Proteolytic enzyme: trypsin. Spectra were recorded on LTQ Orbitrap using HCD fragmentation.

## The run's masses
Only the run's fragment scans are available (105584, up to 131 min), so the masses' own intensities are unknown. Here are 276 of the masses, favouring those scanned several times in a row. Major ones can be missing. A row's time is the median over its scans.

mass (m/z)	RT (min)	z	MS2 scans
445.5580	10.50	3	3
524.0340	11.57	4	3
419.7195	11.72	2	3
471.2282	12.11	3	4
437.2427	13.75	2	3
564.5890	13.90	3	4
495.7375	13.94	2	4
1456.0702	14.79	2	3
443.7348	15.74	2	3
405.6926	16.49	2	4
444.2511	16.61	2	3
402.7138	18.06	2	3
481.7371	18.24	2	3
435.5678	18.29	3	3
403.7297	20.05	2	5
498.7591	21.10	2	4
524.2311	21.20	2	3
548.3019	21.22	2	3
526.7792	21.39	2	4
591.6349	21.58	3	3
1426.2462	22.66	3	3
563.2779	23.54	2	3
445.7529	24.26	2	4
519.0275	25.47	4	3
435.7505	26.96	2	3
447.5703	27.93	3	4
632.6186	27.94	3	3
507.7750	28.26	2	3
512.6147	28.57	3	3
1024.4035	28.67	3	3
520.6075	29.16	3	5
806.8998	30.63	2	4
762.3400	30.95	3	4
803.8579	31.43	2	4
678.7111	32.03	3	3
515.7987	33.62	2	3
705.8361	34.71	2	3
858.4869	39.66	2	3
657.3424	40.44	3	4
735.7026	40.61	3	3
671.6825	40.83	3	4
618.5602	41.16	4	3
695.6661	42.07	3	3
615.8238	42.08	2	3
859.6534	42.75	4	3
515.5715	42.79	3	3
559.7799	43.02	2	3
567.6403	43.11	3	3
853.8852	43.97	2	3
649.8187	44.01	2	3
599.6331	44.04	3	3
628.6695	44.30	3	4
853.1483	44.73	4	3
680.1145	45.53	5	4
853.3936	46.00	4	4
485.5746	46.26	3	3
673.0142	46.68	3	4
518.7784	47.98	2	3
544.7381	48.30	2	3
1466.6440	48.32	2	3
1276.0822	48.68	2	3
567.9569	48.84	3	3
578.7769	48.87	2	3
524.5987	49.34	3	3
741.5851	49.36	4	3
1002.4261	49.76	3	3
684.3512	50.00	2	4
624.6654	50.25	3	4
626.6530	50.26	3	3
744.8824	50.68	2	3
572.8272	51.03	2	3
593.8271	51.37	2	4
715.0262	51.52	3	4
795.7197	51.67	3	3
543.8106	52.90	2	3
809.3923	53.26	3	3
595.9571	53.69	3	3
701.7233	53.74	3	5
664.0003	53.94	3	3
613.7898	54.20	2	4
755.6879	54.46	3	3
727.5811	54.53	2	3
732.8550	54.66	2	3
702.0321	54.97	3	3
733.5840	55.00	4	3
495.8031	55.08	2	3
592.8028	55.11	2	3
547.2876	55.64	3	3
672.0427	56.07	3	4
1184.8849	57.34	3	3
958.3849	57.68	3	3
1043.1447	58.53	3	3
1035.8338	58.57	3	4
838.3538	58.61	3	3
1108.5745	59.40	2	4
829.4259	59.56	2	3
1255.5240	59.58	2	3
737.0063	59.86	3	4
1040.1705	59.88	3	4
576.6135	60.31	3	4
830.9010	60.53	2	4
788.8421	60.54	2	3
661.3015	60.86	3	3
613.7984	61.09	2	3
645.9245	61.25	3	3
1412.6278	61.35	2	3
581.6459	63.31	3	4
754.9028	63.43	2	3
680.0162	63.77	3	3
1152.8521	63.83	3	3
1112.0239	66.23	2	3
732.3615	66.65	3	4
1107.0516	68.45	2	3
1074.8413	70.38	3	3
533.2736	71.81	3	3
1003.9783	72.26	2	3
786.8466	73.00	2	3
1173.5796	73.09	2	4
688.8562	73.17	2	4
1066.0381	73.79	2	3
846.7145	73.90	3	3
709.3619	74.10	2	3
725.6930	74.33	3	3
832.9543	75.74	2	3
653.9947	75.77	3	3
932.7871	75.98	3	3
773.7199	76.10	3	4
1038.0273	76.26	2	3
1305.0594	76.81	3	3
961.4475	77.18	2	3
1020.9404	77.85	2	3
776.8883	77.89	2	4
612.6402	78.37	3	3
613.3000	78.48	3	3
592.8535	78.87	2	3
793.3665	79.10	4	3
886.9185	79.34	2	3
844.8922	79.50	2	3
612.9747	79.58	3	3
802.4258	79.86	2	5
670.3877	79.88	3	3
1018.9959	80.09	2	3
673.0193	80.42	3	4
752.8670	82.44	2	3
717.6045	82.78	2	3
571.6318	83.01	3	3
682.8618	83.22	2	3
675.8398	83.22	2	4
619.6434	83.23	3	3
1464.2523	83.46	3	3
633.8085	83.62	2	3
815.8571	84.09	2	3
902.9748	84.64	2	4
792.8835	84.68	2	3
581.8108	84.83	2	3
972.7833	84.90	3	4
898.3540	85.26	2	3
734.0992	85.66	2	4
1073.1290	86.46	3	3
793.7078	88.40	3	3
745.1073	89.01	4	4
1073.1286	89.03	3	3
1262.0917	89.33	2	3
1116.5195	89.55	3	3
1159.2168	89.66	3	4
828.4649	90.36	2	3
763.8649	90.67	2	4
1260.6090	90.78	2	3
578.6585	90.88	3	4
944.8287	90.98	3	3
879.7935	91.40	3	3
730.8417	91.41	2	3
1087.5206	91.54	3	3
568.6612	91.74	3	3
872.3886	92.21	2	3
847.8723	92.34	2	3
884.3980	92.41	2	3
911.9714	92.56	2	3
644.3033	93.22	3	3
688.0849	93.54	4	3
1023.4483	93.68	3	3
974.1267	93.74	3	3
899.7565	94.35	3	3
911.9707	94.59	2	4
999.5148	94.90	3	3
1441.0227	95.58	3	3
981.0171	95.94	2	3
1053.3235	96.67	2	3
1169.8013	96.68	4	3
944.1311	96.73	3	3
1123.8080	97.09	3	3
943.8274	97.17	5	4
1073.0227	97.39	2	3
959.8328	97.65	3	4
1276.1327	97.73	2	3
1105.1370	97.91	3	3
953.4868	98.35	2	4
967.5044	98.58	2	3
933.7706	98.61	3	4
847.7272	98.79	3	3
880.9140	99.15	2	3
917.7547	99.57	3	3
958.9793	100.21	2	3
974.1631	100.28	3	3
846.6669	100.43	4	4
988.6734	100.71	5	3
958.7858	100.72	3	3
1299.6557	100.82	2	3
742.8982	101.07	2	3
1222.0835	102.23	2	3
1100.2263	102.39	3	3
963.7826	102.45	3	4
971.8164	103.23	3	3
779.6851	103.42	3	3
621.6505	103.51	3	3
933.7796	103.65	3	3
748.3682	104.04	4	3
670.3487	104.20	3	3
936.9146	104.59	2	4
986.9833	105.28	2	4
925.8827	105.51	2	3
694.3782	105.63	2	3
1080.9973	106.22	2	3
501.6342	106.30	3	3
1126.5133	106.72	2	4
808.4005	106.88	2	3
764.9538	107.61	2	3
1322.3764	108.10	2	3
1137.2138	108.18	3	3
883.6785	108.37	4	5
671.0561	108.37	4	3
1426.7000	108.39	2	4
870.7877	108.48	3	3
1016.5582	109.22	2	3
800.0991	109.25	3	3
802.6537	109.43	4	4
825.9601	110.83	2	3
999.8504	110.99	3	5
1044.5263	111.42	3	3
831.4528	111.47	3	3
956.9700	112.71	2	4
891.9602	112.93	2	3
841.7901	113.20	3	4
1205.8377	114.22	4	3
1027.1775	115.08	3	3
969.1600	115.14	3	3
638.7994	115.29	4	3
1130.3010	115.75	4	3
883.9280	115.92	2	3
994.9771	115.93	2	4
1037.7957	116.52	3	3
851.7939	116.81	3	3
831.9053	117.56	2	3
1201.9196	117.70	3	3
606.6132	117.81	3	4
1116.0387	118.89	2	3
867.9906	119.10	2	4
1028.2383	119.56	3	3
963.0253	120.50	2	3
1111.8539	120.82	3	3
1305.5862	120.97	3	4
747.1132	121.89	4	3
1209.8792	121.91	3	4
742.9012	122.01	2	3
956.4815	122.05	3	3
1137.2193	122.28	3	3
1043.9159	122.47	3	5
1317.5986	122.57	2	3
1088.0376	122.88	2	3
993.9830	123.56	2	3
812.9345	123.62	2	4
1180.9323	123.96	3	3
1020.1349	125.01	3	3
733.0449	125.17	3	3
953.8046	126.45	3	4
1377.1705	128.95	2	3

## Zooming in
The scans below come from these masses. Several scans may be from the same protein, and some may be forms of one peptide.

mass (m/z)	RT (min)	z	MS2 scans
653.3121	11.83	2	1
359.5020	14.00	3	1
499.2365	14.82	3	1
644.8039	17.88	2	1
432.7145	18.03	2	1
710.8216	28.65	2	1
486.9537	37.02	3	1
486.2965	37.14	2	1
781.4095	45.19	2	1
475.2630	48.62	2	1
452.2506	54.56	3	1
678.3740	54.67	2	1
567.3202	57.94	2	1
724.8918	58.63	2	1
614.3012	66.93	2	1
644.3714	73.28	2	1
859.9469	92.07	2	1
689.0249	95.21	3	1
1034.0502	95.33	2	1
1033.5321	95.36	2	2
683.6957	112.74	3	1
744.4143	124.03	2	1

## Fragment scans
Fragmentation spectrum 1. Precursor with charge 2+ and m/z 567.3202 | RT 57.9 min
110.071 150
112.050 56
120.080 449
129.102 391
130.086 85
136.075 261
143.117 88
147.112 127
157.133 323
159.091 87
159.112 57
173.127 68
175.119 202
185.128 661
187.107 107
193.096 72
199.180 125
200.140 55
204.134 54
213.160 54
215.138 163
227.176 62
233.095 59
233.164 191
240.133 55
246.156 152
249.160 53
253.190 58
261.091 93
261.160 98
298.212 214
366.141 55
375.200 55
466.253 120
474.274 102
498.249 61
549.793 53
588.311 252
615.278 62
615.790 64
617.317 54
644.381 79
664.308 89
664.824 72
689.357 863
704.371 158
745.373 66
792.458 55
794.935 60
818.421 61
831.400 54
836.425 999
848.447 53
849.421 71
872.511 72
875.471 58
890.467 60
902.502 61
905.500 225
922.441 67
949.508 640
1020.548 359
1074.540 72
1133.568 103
Proposed peptide: IALFTNVEAR, 0.99
Interpreted peaks: 175.119 [y_1], 246.156 [y_2], 375.200 [y_3], 588.311 [y_5], 689.357 [y_6], 836.425 [y_7], 949.508 [y_8], 1020.548 [y_9], 185.128 [b_2], 298.212 [b_3], 818.421 [y_7-H2O], 466.253 [y_8-H2O++], 157.133 [a_2], 233.164 [internal LF-CO], 261.160 [internal LF], 120.080 [immonium F]

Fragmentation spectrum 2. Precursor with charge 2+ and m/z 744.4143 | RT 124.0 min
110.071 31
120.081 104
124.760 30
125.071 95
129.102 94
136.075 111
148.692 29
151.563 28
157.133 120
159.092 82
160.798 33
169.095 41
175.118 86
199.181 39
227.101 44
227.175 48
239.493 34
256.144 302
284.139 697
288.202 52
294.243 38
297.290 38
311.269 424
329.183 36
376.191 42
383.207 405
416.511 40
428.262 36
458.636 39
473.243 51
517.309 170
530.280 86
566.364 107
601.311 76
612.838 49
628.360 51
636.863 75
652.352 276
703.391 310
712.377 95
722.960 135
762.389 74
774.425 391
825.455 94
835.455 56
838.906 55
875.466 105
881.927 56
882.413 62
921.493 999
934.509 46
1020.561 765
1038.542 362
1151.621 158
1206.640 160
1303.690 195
Proposed peptide: AIPWVFAWTQIR, 0.99
Interpreted peaks: 175.118 [y_1], 288.202 [y_2], 517.309 [y_4], 703.391 [y_5], 774.425 [y_6], 921.493 [y_7], 1020.561 [y_8], 1206.640 [y_9], 1303.690 [y_10], 652.352 [y_10++], 157.133 [a_2], 256.144 [internal PW-CO], 284.139 [internal PW], 383.207 [internal PWV], 530.280 [internal PWVF], 601.311 [internal PWVFA], 120.081 [immonium F], 159.092 [immonium W]

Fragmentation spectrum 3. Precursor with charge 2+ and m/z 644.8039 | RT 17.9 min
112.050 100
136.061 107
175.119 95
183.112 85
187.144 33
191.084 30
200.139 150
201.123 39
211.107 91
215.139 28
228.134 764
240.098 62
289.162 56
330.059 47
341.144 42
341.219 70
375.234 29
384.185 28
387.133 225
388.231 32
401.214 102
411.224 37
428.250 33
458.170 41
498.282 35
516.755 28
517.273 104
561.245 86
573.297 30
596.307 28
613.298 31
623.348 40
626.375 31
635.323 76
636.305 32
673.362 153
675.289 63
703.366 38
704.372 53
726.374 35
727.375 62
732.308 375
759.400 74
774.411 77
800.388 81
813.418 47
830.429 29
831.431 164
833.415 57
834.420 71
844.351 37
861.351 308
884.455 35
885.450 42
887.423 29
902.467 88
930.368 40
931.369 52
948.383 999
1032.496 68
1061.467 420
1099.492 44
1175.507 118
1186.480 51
Proposed peptide: INISEGNC[Carbamidomethyl]PER, 0.90
Interpreted peaks: 175.119 [y_1], 401.214 [y_3], 561.245 [y_4], 675.289 [y_5], 732.308 [y_6], 861.351 [y_7], 948.383 [y_8], 1061.467 [y_9], 1175.507 [y_10], 228.134 [b_2], 341.219 [b_3], 428.250 [b_4], 384.185 [y_3-NH3], 930.368 [y_8-H2O], 211.107 [b_2-NH3], 411.224 [b_4-NH3], 596.307 [b_6-H2O], 200.139 [a_2], 183.112 [internal IS-H2O], 201.123 [internal IS], 387.133 [internal C[Carbamidomethyl]PE]

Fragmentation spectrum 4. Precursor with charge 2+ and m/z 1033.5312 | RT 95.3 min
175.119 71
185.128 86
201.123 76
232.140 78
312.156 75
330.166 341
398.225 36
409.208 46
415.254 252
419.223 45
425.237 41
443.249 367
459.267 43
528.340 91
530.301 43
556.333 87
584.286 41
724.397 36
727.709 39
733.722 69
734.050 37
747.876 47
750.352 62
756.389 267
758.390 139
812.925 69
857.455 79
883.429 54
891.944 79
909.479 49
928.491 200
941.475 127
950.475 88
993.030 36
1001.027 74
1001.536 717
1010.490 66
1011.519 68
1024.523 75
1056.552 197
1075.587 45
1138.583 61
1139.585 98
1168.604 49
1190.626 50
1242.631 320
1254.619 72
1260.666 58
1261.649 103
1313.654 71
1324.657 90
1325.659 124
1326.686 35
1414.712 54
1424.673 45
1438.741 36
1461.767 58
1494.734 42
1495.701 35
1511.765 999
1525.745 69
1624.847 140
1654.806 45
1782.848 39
Proposed peptide: unidentified

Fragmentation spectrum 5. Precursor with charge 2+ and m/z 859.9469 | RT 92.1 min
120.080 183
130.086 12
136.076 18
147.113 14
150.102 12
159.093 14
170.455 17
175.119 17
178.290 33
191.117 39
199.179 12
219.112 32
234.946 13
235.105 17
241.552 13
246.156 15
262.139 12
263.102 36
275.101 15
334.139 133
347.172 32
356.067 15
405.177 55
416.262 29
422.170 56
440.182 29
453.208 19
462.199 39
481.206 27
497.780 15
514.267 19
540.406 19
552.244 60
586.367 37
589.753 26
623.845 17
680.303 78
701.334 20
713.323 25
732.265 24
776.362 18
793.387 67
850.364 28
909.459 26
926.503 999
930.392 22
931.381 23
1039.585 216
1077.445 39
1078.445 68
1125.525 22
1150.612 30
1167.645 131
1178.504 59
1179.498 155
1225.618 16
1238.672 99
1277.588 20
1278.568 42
Proposed peptide: AFDFAQIPNEGIGLAR, 0.99
Interpreted peaks: 175.119 [y_1], 246.156 [y_2], 416.262 [y_4], 586.367 [y_6], 926.503 [y_9], 1039.585 [y_10], 1167.645 [y_11], 1238.672 [y_12], 219.112 [b_2], 334.139 [b_3], 481.206 [b_4], 552.244 [b_5], 680.303 [b_6], 793.387 [b_7], 1150.612 [y_11-NH3], 776.362 [b_7-NH3], 191.117 [a_2], 235.105 [internal FD-CO], 263.102 [internal FD], 347.172 [internal FAQ], 462.199 [internal DFAQ], 120.080 [immonium F]

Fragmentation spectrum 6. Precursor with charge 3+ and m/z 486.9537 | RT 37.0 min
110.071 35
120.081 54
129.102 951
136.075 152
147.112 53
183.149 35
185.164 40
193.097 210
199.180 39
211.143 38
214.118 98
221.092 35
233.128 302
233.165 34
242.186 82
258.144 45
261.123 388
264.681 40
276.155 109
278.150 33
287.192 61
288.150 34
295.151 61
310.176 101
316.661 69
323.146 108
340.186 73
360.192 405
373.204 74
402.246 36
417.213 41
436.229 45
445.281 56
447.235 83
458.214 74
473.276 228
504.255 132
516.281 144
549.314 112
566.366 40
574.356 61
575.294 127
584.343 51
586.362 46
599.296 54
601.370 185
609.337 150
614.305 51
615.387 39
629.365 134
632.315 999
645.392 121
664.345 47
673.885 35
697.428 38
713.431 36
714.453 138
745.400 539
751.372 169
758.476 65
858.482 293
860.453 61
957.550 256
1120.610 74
Proposed peptide: IKPYVLLGAGHYK, 0.99
Interpreted peaks: 147.112 [y_1], 310.176 [y_2], 447.235 [y_3], 504.255 [y_4], 575.294 [y_5], 288.150 [y_5++], 632.315 [y_6], 316.661 [y_6++], 745.400 [y_7], 373.204 [y_7++], 858.482 [y_8], 957.550 [y_9], 1120.610 [y_10], 609.337 [y_11++], 242.186 [b_2], 601.370 [b_5], 714.453 [b_6], 129.102 [y_1-H2O], 584.343 [b_5-NH3], 697.428 [b_6-NH3], 233.128 [internal PY-CO], 261.123 [internal PY], 323.146 [internal GAGH], 360.192 [internal PYV], 473.276 [internal PYVL], 586.362 [internal PYVLL], 110.071 [immonium H], 136.075 [immonium Y]

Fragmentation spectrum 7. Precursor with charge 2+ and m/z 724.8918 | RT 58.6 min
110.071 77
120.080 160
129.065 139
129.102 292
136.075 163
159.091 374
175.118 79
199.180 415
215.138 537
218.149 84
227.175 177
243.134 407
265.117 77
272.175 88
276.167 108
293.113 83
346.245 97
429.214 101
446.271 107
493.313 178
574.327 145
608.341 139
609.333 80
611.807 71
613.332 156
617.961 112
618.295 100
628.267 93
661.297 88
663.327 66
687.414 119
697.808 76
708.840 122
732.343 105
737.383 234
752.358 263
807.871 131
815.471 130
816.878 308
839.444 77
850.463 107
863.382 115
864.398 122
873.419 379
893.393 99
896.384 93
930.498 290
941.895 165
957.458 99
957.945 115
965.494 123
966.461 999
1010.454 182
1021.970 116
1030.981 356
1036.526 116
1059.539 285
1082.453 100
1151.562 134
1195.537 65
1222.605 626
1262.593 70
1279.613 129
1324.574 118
Proposed peptide: LIYEDQLQAVTR, 0.99
Interpreted peaks: 175.118 [y_1], 276.167 [y_2], 446.271 [y_4], 574.327 [y_5], 687.414 [y_6], 815.471 [y_7], 930.498 [y_8], 1059.539 [y_9], 1222.605 [y_10], 611.807 [y_10++], 227.175 [b_2], 199.180 [a_2], 136.075 [immonium Y]
Another precursor seems to contribute: IEWLESHQDADIEDFKAK, 3+, precursor 725.35. Ions: 218.149 [y_2], 243.134 [b_2], 346.245 [y_3], 429.214 [b_3], 493.313 [y_4], 608.341 [y_5], 737.383 [y_6], 850.463 [y_7], 965.494 [y_8], 1036.526 [y_9], 1151.562 [y_10], 1279.613 [y_11], 1324.574 [b_11]

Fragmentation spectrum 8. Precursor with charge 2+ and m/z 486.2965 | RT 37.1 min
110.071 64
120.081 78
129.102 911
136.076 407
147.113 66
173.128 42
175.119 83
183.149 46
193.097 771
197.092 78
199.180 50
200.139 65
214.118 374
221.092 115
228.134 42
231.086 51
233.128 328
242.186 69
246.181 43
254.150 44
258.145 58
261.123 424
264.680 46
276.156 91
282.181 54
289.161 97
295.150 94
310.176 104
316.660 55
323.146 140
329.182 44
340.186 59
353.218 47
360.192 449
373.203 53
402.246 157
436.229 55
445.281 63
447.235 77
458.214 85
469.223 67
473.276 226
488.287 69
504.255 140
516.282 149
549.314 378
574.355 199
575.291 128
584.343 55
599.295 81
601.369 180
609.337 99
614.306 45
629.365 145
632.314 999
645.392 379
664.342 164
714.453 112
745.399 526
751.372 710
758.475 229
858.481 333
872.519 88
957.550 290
Proposed peptide: VNIASIQVK, 0.90
Interpreted peaks: 147.113 [y_1], 246.181 [y_2], 574.355 [y_5], 645.392 [y_6], 758.475 [y_7], 872.519 [y_8], 214.118 [b_2], 129.102 [y_1-H2O], 197.092 [b_2-NH3], 310.176 [b_3-NH3]
Another precursor seems to contribute: IKPYVLLGAGHYK, 3+, precursor 486.95. Ions: 242.186 [b_2], 447.235 [y_3], 504.255 [y_4], 575.291 [y_5], 601.369 [b_5], 632.314 [y_6], 714.453 [b_6], 745.399 [y_7], 858.481 [y_8], 957.550 [y_9]

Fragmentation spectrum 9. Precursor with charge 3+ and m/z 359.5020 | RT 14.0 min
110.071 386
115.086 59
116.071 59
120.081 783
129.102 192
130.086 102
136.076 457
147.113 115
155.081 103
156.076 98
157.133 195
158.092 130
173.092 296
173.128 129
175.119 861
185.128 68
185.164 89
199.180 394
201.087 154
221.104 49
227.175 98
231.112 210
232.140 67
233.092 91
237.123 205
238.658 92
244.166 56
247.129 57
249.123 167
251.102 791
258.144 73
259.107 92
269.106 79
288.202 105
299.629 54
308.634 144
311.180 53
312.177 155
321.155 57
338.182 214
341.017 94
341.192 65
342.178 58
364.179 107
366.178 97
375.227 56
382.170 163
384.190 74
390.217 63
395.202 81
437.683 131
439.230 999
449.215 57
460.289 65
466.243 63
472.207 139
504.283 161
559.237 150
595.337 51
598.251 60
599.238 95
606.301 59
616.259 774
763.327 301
Proposed peptide: LAEFGSC[Carbamidomethyl]HR, 0.99
Interpreted peaks: 175.119 [y_1], 312.177 [y_2], 472.207 [y_3], 559.237 [y_4], 616.259 [y_5], 308.634 [y_5++], 763.327 [y_6], 382.170 [y_6++], 185.128 [b_2], 158.092 [y_1-NH3], 598.251 [y_5-H2O], 599.238 [y_5-NH3], 299.629 [y_5-H2O++], 437.683 [y_7-H2O++], 157.133 [a_2], 110.071 [immonium H], 120.081 [immonium F]

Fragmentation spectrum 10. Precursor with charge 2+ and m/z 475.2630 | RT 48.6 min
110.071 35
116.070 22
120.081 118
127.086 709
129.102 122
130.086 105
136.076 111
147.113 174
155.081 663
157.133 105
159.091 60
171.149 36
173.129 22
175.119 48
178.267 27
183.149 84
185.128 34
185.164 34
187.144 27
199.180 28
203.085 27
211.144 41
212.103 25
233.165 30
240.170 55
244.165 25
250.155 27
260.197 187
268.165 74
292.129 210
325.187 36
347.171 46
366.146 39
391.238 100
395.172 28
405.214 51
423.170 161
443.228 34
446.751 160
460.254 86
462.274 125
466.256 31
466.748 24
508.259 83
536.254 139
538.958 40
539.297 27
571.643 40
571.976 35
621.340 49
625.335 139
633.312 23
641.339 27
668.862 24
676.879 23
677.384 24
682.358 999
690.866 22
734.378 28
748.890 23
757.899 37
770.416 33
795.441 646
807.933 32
Proposed peptide: GPLGYAMIK, 0.99
Interpreted peaks: 147.113 [y_1], 260.197 [y_2], 391.238 [y_3], 462.274 [y_4], 625.335 [y_5], 682.358 [y_6], 795.441 [y_7], 446.751 [y_8++], 155.081 [b_2], 268.165 [b_3], 325.187 [b_4], 129.102 [y_1-H2O], 130.086 [y_1-NH3], 250.155 [b_3-H2O], 127.086 [a_2], 240.170 [a_3], 466.256 [prec-H2O++], 466.748 [prec-NH3++], 183.149 [internal PL-CO], 203.085 [internal AM], 211.144 [internal PL], 292.129 [internal GYA], 366.146 [internal YAM], 405.214 [internal LGYA], 423.170 [internal GYAM], 136.076 [immonium Y]

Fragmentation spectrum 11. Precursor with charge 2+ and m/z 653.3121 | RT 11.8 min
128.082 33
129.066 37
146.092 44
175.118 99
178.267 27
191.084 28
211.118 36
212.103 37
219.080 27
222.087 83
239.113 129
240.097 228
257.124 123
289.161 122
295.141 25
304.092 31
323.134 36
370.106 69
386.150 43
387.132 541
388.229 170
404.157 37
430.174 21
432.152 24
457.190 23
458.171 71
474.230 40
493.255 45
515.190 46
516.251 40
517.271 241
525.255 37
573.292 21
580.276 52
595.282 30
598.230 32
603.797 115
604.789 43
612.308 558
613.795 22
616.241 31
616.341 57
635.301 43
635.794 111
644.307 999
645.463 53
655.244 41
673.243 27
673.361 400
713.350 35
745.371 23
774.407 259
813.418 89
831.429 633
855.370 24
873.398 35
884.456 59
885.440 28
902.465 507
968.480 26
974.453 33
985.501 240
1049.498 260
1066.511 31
Proposed peptide: QQM[Oxidation]AGTGVEVNR, 0.99
Interpreted peaks: 175.118 [y_1], 289.161 [y_2], 388.229 [y_3], 517.271 [y_4], 616.341 [y_5], 673.361 [y_6], 774.407 [y_7], 831.429 [y_8], 902.465 [y_9], 1049.498 [y_10], 525.255 [y_10++], 257.124 [b_2], 404.157 [b_3], 813.418 [y_8-H2O], 884.456 [y_9-H2O], 885.440 [y_9-NH3], 985.501 [y_10-CH4SO], 493.255 [y_10-CH4SO++], 516.251 [y_10-H2O++], 580.276 [y_11-H2O++], 239.113 [b_2-H2O], 240.097 [b_2-NH3], 386.150 [b_3-H2O], 387.132 [b_3-NH3], 457.190 [b_4-H2O], 458.171 [b_4-NH3], 515.190 [b_5-NH3], 616.241 [b_6-NH3], 644.307 [prec-H2O++], 129.066 [internal AG], 191.084 [internal M[Oxidation]A-CO], 219.080 [internal M[Oxidation]A]

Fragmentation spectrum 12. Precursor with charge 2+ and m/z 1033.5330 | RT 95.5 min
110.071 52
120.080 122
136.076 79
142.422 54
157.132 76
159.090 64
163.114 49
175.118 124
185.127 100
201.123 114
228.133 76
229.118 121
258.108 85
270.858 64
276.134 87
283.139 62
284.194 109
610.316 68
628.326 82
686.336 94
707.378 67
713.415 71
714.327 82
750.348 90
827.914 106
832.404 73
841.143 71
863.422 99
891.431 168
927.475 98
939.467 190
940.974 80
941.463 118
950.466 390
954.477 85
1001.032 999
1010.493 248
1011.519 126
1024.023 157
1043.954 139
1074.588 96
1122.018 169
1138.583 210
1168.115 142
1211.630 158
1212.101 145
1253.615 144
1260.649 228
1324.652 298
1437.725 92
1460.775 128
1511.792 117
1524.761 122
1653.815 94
Proposed peptide: ALVQESIADKFLEM[Oxidation]AVER via the M+1 peak, 0.99
Interpreted peaks: 175.118 [y_1], 750.348 [y_6], 863.422 [y_7], 1010.493 [y_8], 1138.583 [y_9], 1253.615 [y_10], 1324.652 [y_11], 1437.725 [y_12], 1524.761 [y_13], 1653.815 [y_14], 891.431 [y_15++], 940.974 [y_16++], 185.127 [b_2], 284.194 [b_3], 628.326 [b_6], 927.475 [b_9], 1074.588 [y_9-CH4SO], 1260.649 [y_11-CH4SO], 1460.775 [y_13-CH4SO], 610.316 [b_6-H2O], 157.132 [a_2], 1001.032 [prec-CH4SO++], 1024.023 [prec-H2O++], 120.080 [immonium F]

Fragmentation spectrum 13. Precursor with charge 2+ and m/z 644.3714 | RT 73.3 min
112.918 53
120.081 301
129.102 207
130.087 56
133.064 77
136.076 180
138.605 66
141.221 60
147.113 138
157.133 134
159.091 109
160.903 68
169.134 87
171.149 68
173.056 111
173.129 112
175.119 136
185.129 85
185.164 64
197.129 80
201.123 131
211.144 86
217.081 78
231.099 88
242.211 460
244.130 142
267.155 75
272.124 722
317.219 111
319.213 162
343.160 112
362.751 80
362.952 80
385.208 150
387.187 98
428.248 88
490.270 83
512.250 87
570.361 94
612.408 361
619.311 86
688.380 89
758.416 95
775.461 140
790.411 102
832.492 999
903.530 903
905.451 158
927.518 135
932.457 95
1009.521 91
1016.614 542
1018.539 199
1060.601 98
Proposed peptide: N[Deamidated]GVLAGYPVVGIK, 0.98
Interpreted peaks: 147.113 [y_1], 317.219 [y_3], 612.408 [y_6], 832.492 [y_8], 903.530 [y_9], 1016.614 [y_10], 173.056 [b_2], 272.124 [b_3], 385.208 [b_4], 129.102 [y_1-H2O], 130.087 [y_1-NH3], 244.130 [a_3], 157.133 [internal LA-CO], 169.134 [internal PV-CO], 185.129 [internal LA], 197.129 [internal PV], 136.076 [immonium Y]

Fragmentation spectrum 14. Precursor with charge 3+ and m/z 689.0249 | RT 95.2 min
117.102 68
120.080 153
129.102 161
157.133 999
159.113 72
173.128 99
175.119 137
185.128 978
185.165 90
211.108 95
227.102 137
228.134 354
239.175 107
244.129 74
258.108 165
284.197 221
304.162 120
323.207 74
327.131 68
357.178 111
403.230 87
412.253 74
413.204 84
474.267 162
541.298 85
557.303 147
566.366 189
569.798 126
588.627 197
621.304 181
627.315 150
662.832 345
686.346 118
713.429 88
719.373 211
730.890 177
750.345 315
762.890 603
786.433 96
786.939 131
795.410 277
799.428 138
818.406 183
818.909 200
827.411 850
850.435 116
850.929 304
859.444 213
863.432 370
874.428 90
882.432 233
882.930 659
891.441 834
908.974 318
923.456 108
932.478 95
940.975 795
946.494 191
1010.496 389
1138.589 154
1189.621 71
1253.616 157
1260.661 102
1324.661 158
Proposed peptide: ALVQESIADKFLEM[Oxidation]AVER, 0.99
Interpreted peaks: 175.119 [y_1], 304.162 [y_2], 403.230 [y_3], 474.267 [y_4], 621.304 [y_5], 750.345 [y_6], 863.432 [y_7], 1010.496 [y_8], 1138.589 [y_9], 569.798 [y_9++], 1253.616 [y_10], 627.315 [y_10++], 1324.661 [y_11], 662.832 [y_11++], 719.373 [y_12++], 762.890 [y_13++], 827.411 [y_14++], 891.441 [y_15++], 940.975 [y_16++], 185.128 [b_2], 284.197 [b_3], 412.253 [b_4], 541.298 [b_5], 557.303 [y_5-CH4SO], 686.346 [y_6-CH4SO], 799.428 [y_7-CH4SO], 946.494 [y_8-CH4SO], 1189.621 [y_10-CH4SO], 1260.661 [y_11-CH4SO], 730.890 [y_13-CH4SO++], 795.410 [y_14-CH4SO++], 818.406 [y_14-H2O++], 859.444 [y_15-CH4SO++], 882.432 [y_15-H2O++], 882.930 [y_15-NH3++], 908.974 [y_16-CH4SO++], 157.133 [a_2], 228.134 [internal VQ], 244.129 [internal DK], 258.108 [internal QE], 357.178 [internal VQE], 120.080 [immonium F], 818.909 [y_14-H2O++ isotope]

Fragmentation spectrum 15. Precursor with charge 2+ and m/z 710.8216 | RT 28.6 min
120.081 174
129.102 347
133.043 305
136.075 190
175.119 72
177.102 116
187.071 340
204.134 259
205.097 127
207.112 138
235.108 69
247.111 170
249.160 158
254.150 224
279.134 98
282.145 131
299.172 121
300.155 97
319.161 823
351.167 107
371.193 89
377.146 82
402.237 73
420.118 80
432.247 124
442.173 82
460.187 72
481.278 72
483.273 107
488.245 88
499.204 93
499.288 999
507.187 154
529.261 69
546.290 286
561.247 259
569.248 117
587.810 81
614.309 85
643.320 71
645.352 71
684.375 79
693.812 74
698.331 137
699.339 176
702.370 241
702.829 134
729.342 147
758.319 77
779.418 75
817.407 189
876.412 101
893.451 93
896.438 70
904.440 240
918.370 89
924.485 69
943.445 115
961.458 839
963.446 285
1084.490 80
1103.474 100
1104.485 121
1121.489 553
Proposed peptide: EGIC[Carbamidomethyl]GSDGVNIN[Deamidated]GK, 0.99
Interpreted peaks: 204.134 [y_2], 319.161 [y_3], 432.247 [y_4], 546.290 [y_5], 645.352 [y_6], 817.407 [y_8], 904.440 [y_9], 961.458 [y_10], 1121.489 [y_11], 561.247 [y_11++], 187.071 [b_2], 300.155 [b_3], 460.187 [b_4], 129.102 [y_1-H2O], 529.261 [y_5-NH3], 943.445 [y_10-H2O], 1103.474 [y_11-H2O], 282.145 [b_3-H2O], 442.173 [b_4-H2O], 420.118 [internal C[Carbamidomethyl]GSD], 133.043 [immonium C(cam)], 1104.485 [y_11-H2O isotope]

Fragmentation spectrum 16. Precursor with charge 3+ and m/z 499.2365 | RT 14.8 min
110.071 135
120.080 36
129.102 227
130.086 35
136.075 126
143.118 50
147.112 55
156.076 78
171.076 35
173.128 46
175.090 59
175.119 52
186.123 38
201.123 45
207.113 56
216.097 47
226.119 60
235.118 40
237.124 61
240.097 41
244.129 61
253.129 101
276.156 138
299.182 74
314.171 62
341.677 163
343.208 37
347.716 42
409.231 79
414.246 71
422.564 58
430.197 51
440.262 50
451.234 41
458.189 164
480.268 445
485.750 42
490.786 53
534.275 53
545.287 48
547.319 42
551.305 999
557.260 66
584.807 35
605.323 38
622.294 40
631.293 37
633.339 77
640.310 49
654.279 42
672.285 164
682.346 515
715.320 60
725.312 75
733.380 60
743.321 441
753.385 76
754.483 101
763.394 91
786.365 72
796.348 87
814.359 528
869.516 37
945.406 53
Proposed peptide: ADDGVVDAEFTEVK via the M+1 peak, 0.55
Interpreted peaks: 147.112 [y_1], 458.189 [b_5], 557.260 [b_6], 672.285 [b_7], 743.321 [b_8], 129.102 [y_1-H2O], 130.086 [y_1-NH3], 654.279 [b_7-H2O], 725.312 [b_8-H2O], 430.197 [a_5], 120.080 [immonium F]

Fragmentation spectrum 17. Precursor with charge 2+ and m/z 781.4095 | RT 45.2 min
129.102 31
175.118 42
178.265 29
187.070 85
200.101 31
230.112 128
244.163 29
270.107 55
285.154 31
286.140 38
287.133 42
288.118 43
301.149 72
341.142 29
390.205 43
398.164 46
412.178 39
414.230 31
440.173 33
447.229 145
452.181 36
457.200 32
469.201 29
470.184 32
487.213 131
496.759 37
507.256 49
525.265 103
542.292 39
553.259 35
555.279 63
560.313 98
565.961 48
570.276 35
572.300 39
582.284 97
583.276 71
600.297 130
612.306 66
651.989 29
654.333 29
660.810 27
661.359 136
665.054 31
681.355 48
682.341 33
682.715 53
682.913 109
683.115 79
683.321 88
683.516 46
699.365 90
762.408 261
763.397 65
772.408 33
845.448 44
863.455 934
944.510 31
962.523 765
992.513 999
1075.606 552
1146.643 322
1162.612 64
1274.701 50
Proposed peptide: GETQALVTTTLGNTR, 0.99
Interpreted peaks: 175.118 [y_1], 390.205 [y_3], 447.229 [y_4], 560.313 [y_5], 661.359 [y_6], 762.408 [y_7], 863.455 [y_8], 962.523 [y_9], 1075.606 [y_10], 1146.643 [y_11], 1274.701 [y_12], 187.070 [b_2], 288.118 [b_3], 487.213 [b_5], 600.297 [b_6], 699.365 [b_7], 845.448 [y_8-H2O], 944.510 [y_9-H2O], 270.107 [b_3-H2O], 398.164 [b_4-H2O], 469.201 [b_5-H2O], 470.184 [b_5-NH3], 582.284 [b_6-H2O], 583.276 [b_6-NH3], 681.355 [b_7-H2O], 682.341 [b_7-NH3], 572.300 [a_6], 772.408 [prec-H2O++], 200.101 [internal QA], 230.112 [internal TQ], 285.154 [internal LGN], 301.149 [internal TQA], 414.230 [internal TQAL]

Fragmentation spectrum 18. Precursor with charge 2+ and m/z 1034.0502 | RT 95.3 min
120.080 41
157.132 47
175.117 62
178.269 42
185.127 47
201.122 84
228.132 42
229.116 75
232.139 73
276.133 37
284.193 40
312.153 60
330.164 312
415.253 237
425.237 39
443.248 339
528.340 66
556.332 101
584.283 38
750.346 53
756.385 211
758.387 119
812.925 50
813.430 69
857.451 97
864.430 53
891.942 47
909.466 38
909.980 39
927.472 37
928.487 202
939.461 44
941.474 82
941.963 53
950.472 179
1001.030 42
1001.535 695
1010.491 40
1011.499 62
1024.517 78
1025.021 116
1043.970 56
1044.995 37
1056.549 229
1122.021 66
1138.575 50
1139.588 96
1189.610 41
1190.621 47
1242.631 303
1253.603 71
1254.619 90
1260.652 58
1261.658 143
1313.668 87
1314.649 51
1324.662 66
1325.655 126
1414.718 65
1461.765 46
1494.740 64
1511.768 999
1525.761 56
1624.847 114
Proposed peptide: ALVQESIADKFLEM[Oxidation]AVER via the M+2 peak, 0.45; else ALVQ[Deamidated]ESIADKFLEM[Oxidation]AVER via the M+1 peak, 0.25; else LSELERPHKVSHGHERR, 0.10
Interpreted peaks for the leading candidate: 175.117 [y_1], 750.346 [y_6], 1010.491 [y_8], 1138.575 [y_9], 1253.603 [y_10], 1324.662 [y_11], 185.127 [b_2], 284.193 [b_3], 927.472 [b_9], 1189.610 [y_10-CH4SO], 1260.652 [y_11-CH4SO], 909.466 [b_9-H2O], 157.132 [a_2], 1001.030 [prec-CH4SO++], 1024.517 [prec-NH3++], 120.080 [immonium F], 1001.535 [prec-CH4SO++ isotope], 1011.499 [y_8 isotope], 1025.021 [prec-NH3++ isotope], 1139.588 [y_9 isotope], 1190.621 [y_10-CH4SO isotope], 1261.658 [y_11-CH4SO isotope], 1325.655 [y_11 isotope]

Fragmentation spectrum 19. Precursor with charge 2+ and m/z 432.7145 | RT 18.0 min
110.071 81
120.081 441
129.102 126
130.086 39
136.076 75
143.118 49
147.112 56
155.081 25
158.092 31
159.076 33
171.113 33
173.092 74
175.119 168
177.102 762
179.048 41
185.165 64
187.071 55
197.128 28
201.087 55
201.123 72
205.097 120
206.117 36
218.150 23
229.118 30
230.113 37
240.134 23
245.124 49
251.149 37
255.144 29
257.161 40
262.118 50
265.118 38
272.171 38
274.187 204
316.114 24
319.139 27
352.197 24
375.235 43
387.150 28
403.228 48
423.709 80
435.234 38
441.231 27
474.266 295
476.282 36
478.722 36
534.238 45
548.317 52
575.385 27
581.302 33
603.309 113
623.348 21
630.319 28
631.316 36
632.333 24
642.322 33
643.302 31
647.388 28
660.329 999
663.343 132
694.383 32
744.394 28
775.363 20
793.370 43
Proposed peptide: GFGEAEVR, 0.99
Interpreted peaks: 175.119 [y_1], 274.187 [y_2], 403.228 [y_3], 474.266 [y_4], 603.309 [y_5], 660.329 [y_6], 205.097 [b_2], 262.118 [b_3], 158.092 [y_1-NH3], 257.161 [y_2-NH3], 642.322 [y_6-H2O], 643.302 [y_6-NH3], 177.102 [a_2], 423.709 [prec-H2O++], 159.076 [internal GE-CO], 173.092 [internal EA-CO], 187.071 [internal GE], 201.087 [internal EA], 201.123 [internal EV-CO], 229.118 [internal EV], 387.150 [internal GEAE], 120.081 [immonium F]

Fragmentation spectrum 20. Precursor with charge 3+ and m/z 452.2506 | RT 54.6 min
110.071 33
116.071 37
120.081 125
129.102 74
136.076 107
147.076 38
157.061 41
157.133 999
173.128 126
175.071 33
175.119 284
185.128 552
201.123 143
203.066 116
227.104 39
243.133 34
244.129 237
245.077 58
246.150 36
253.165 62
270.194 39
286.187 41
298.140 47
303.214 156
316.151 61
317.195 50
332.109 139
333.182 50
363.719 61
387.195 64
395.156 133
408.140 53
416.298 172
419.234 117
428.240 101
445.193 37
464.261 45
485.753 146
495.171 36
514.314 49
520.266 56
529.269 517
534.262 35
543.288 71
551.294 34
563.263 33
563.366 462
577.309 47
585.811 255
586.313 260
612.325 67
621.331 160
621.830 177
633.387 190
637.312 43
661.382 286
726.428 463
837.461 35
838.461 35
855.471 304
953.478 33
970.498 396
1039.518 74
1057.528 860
Proposed peptide: IALSDEYFIKR, 0.99
Interpreted peaks: 175.119 [y_1], 303.214 [y_2], 416.298 [y_3], 563.366 [y_4], 726.428 [y_5], 363.719 [y_5++], 855.471 [y_6], 428.240 [y_6++], 970.498 [y_7], 485.753 [y_7++], 1057.528 [y_8], 529.269 [y_8++], 585.811 [y_9++], 621.331 [y_10++], 185.128 [b_2], 286.187 [y_2-NH3], 837.461 [y_6-H2O], 419.234 [y_6-H2O++], 953.478 [y_7-NH3], 1039.518 [y_8-H2O], 520.266 [y_8-H2O++], 612.325 [y_10-H2O++], 157.133 [a_2], 173.128 [internal LS-CO], 175.071 [internal SD-CO], 201.123 [internal LS], 203.066 [internal SD], 245.077 [internal DE], 298.140 [internal LSD-H2O], 316.151 [internal LSD], 332.109 [internal SDE], 408.140 [internal DEY], 445.193 [internal LSDE], 495.171 [internal SDEY], 120.081 [immonium F], 136.076 [immonium Y], 586.313 [y_9++ isotope], 621.830 [y_10++ isotope], 838.461 [y_6-H2O isotope]

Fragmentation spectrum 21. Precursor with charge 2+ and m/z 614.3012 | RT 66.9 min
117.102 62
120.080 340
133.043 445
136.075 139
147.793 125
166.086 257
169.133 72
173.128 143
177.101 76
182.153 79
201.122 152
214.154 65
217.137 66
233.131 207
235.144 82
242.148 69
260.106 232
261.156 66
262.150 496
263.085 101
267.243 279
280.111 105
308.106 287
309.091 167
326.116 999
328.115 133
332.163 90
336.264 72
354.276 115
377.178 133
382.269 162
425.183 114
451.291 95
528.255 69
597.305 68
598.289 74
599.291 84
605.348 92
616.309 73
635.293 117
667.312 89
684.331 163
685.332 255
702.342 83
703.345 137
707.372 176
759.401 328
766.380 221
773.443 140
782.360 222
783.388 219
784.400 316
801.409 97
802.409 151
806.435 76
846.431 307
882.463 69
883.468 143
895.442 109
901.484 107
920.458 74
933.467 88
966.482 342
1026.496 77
Proposed peptide: SLMIFGQGSMR via the M+1 peak, 0.50
Interpreted peaks: 635.293 [y_6], 782.360 [y_7], 895.442 [y_8], 1026.496 [y_9], 201.122 [b_2], 332.163 [b_3], 173.128 [a_2], 120.080 [immonium F]

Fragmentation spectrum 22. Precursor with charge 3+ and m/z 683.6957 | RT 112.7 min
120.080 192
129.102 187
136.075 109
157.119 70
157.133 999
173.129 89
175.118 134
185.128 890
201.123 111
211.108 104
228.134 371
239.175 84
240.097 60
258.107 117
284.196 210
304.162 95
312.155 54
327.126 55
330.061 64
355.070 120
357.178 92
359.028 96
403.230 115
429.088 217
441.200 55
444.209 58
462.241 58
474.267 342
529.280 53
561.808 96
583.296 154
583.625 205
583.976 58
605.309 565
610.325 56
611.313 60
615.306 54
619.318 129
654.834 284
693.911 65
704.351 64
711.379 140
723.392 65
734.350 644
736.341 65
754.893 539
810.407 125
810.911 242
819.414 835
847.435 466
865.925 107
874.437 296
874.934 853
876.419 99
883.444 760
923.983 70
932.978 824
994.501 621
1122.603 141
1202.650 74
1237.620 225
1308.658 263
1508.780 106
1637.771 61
Against scan 14, this peptide measures about 15.99 Da lighter. Recurring here: scan 14's b_2, b_3, y_1, y_2, y_3 and y_4. Moved by the same mass: that scan's y_5 to 605.309, y_6 to 734.350, y_7 to 847.435, y_8 to 994.501, y_9 to 1122.603.
Proposed peptide: ALVQESIADKFLEMAVER, 0.99
Interpreted peaks: 175.118 [y_1], 304.162 [y_2], 403.230 [y_3], 474.267 [y_4], 605.309 [y_5], 734.350 [y_6], 847.435 [y_7], 994.501 [y_8], 1122.603 [y_9], 561.808 [y_9++], 1237.620 [y_10], 619.318 [y_10++], 1308.658 [y_11], 654.834 [y_11++], 711.379 [y_12++], 1508.780 [y_13], 754.893 [y_13++], 819.414 [y_14++], 883.444 [y_15++], 932.978 [y_16++], 185.128 [b_2], 284.196 [b_3], 1202.650 [b_11], 810.407 [y_14-H2O++], 810.911 [y_14-NH3++], 874.437 [y_15-H2O++], 874.934 [y_15-NH3++], 923.983 [y_16-H2O++], 610.325 [b_6-H2O], 611.313 [b_6-NH3], 157.133 [a_2], 173.129 [internal SI-CO], 201.123 [internal SI], 228.134 [internal VQ], 240.097 [internal QE-H2O], 258.107 [internal QE], 357.178 [internal VQE], 444.209 [internal VQES], 120.080 [immonium F]

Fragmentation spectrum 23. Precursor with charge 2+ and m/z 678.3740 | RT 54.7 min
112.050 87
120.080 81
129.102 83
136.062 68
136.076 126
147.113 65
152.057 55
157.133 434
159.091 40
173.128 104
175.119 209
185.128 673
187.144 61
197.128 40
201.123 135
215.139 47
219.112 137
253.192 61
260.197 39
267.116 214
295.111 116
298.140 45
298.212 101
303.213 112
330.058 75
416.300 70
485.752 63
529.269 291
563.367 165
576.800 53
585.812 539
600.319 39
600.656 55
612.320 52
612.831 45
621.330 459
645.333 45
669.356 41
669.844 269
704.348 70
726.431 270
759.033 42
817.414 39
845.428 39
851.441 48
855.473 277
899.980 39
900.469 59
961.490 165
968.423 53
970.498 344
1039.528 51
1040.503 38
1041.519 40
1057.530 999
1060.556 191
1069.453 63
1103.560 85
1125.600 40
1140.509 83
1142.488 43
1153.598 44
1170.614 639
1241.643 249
Proposed peptide: IALSDEYFIKR via the M+1 peak, 0.99
Interpreted peaks: 175.119 [y_1], 303.213 [y_2], 416.300 [y_3], 563.367 [y_4], 726.431 [y_5], 855.473 [y_6], 970.498 [y_7], 485.752 [y_7++], 1057.530 [y_8], 529.269 [y_8++], 1170.614 [y_9], 585.812 [y_9++], 1241.643 [y_10], 621.330 [y_10++], 185.128 [b_2], 298.212 [b_3], 1039.528 [y_8-H2O], 1040.503 [y_8-NH3], 1153.598 [y_9-NH3], 576.800 [y_9-H2O++], 612.320 [y_10-H2O++], 157.133 [a_2], 669.356 [prec-NH3++], 173.128 [internal LS-CO], 201.123 [internal LS], 120.080 [immonium F], 136.076 [immonium Y]

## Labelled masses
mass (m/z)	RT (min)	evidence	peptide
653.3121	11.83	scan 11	QQM[Oxidation]AGTGVEVNR
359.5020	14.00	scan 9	LAEFGSC[Carbamidomethyl]HR
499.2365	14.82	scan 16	ADDGVVDAEFTEVK via the M+1 peak (uncertain)
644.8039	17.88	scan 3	INISEGNC[Carbamidomethyl]PER
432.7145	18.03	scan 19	GFGEAEVR
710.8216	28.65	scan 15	EGIC[Carbamidomethyl]GSDGVNIN[Deamidated]GK
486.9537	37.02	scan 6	IKPYVLLGAGHYK
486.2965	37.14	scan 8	VNIASIQVK
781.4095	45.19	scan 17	GETQALVTTTLGNTR
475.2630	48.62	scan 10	GPLGYAMIK
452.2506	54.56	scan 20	IALSDEYFIKR
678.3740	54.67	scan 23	IALSDEYFIKR via the M+1 peak
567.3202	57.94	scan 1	IALFTNVEAR
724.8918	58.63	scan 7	LIYEDQLQAVTR
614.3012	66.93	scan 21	SLMIFGQGSMR via the M+1 peak (uncertain)
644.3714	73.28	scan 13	N[Deamidated]GVLAGYPVVGIK
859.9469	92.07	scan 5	AFDFAQIPNEGIGLAR
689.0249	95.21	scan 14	ALVQESIADKFLEM[Oxidation]AVER
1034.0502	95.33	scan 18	ALVQESIADKFLEM[Oxidation]AVER via the M+2 peak (only a guess)
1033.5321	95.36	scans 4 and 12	ALVQESIADKFLEM[Oxidation]AVER via the M+1 peak
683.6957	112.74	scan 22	ALVQESIADKFLEMAVER
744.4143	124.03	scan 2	AIPWVFAWTQIR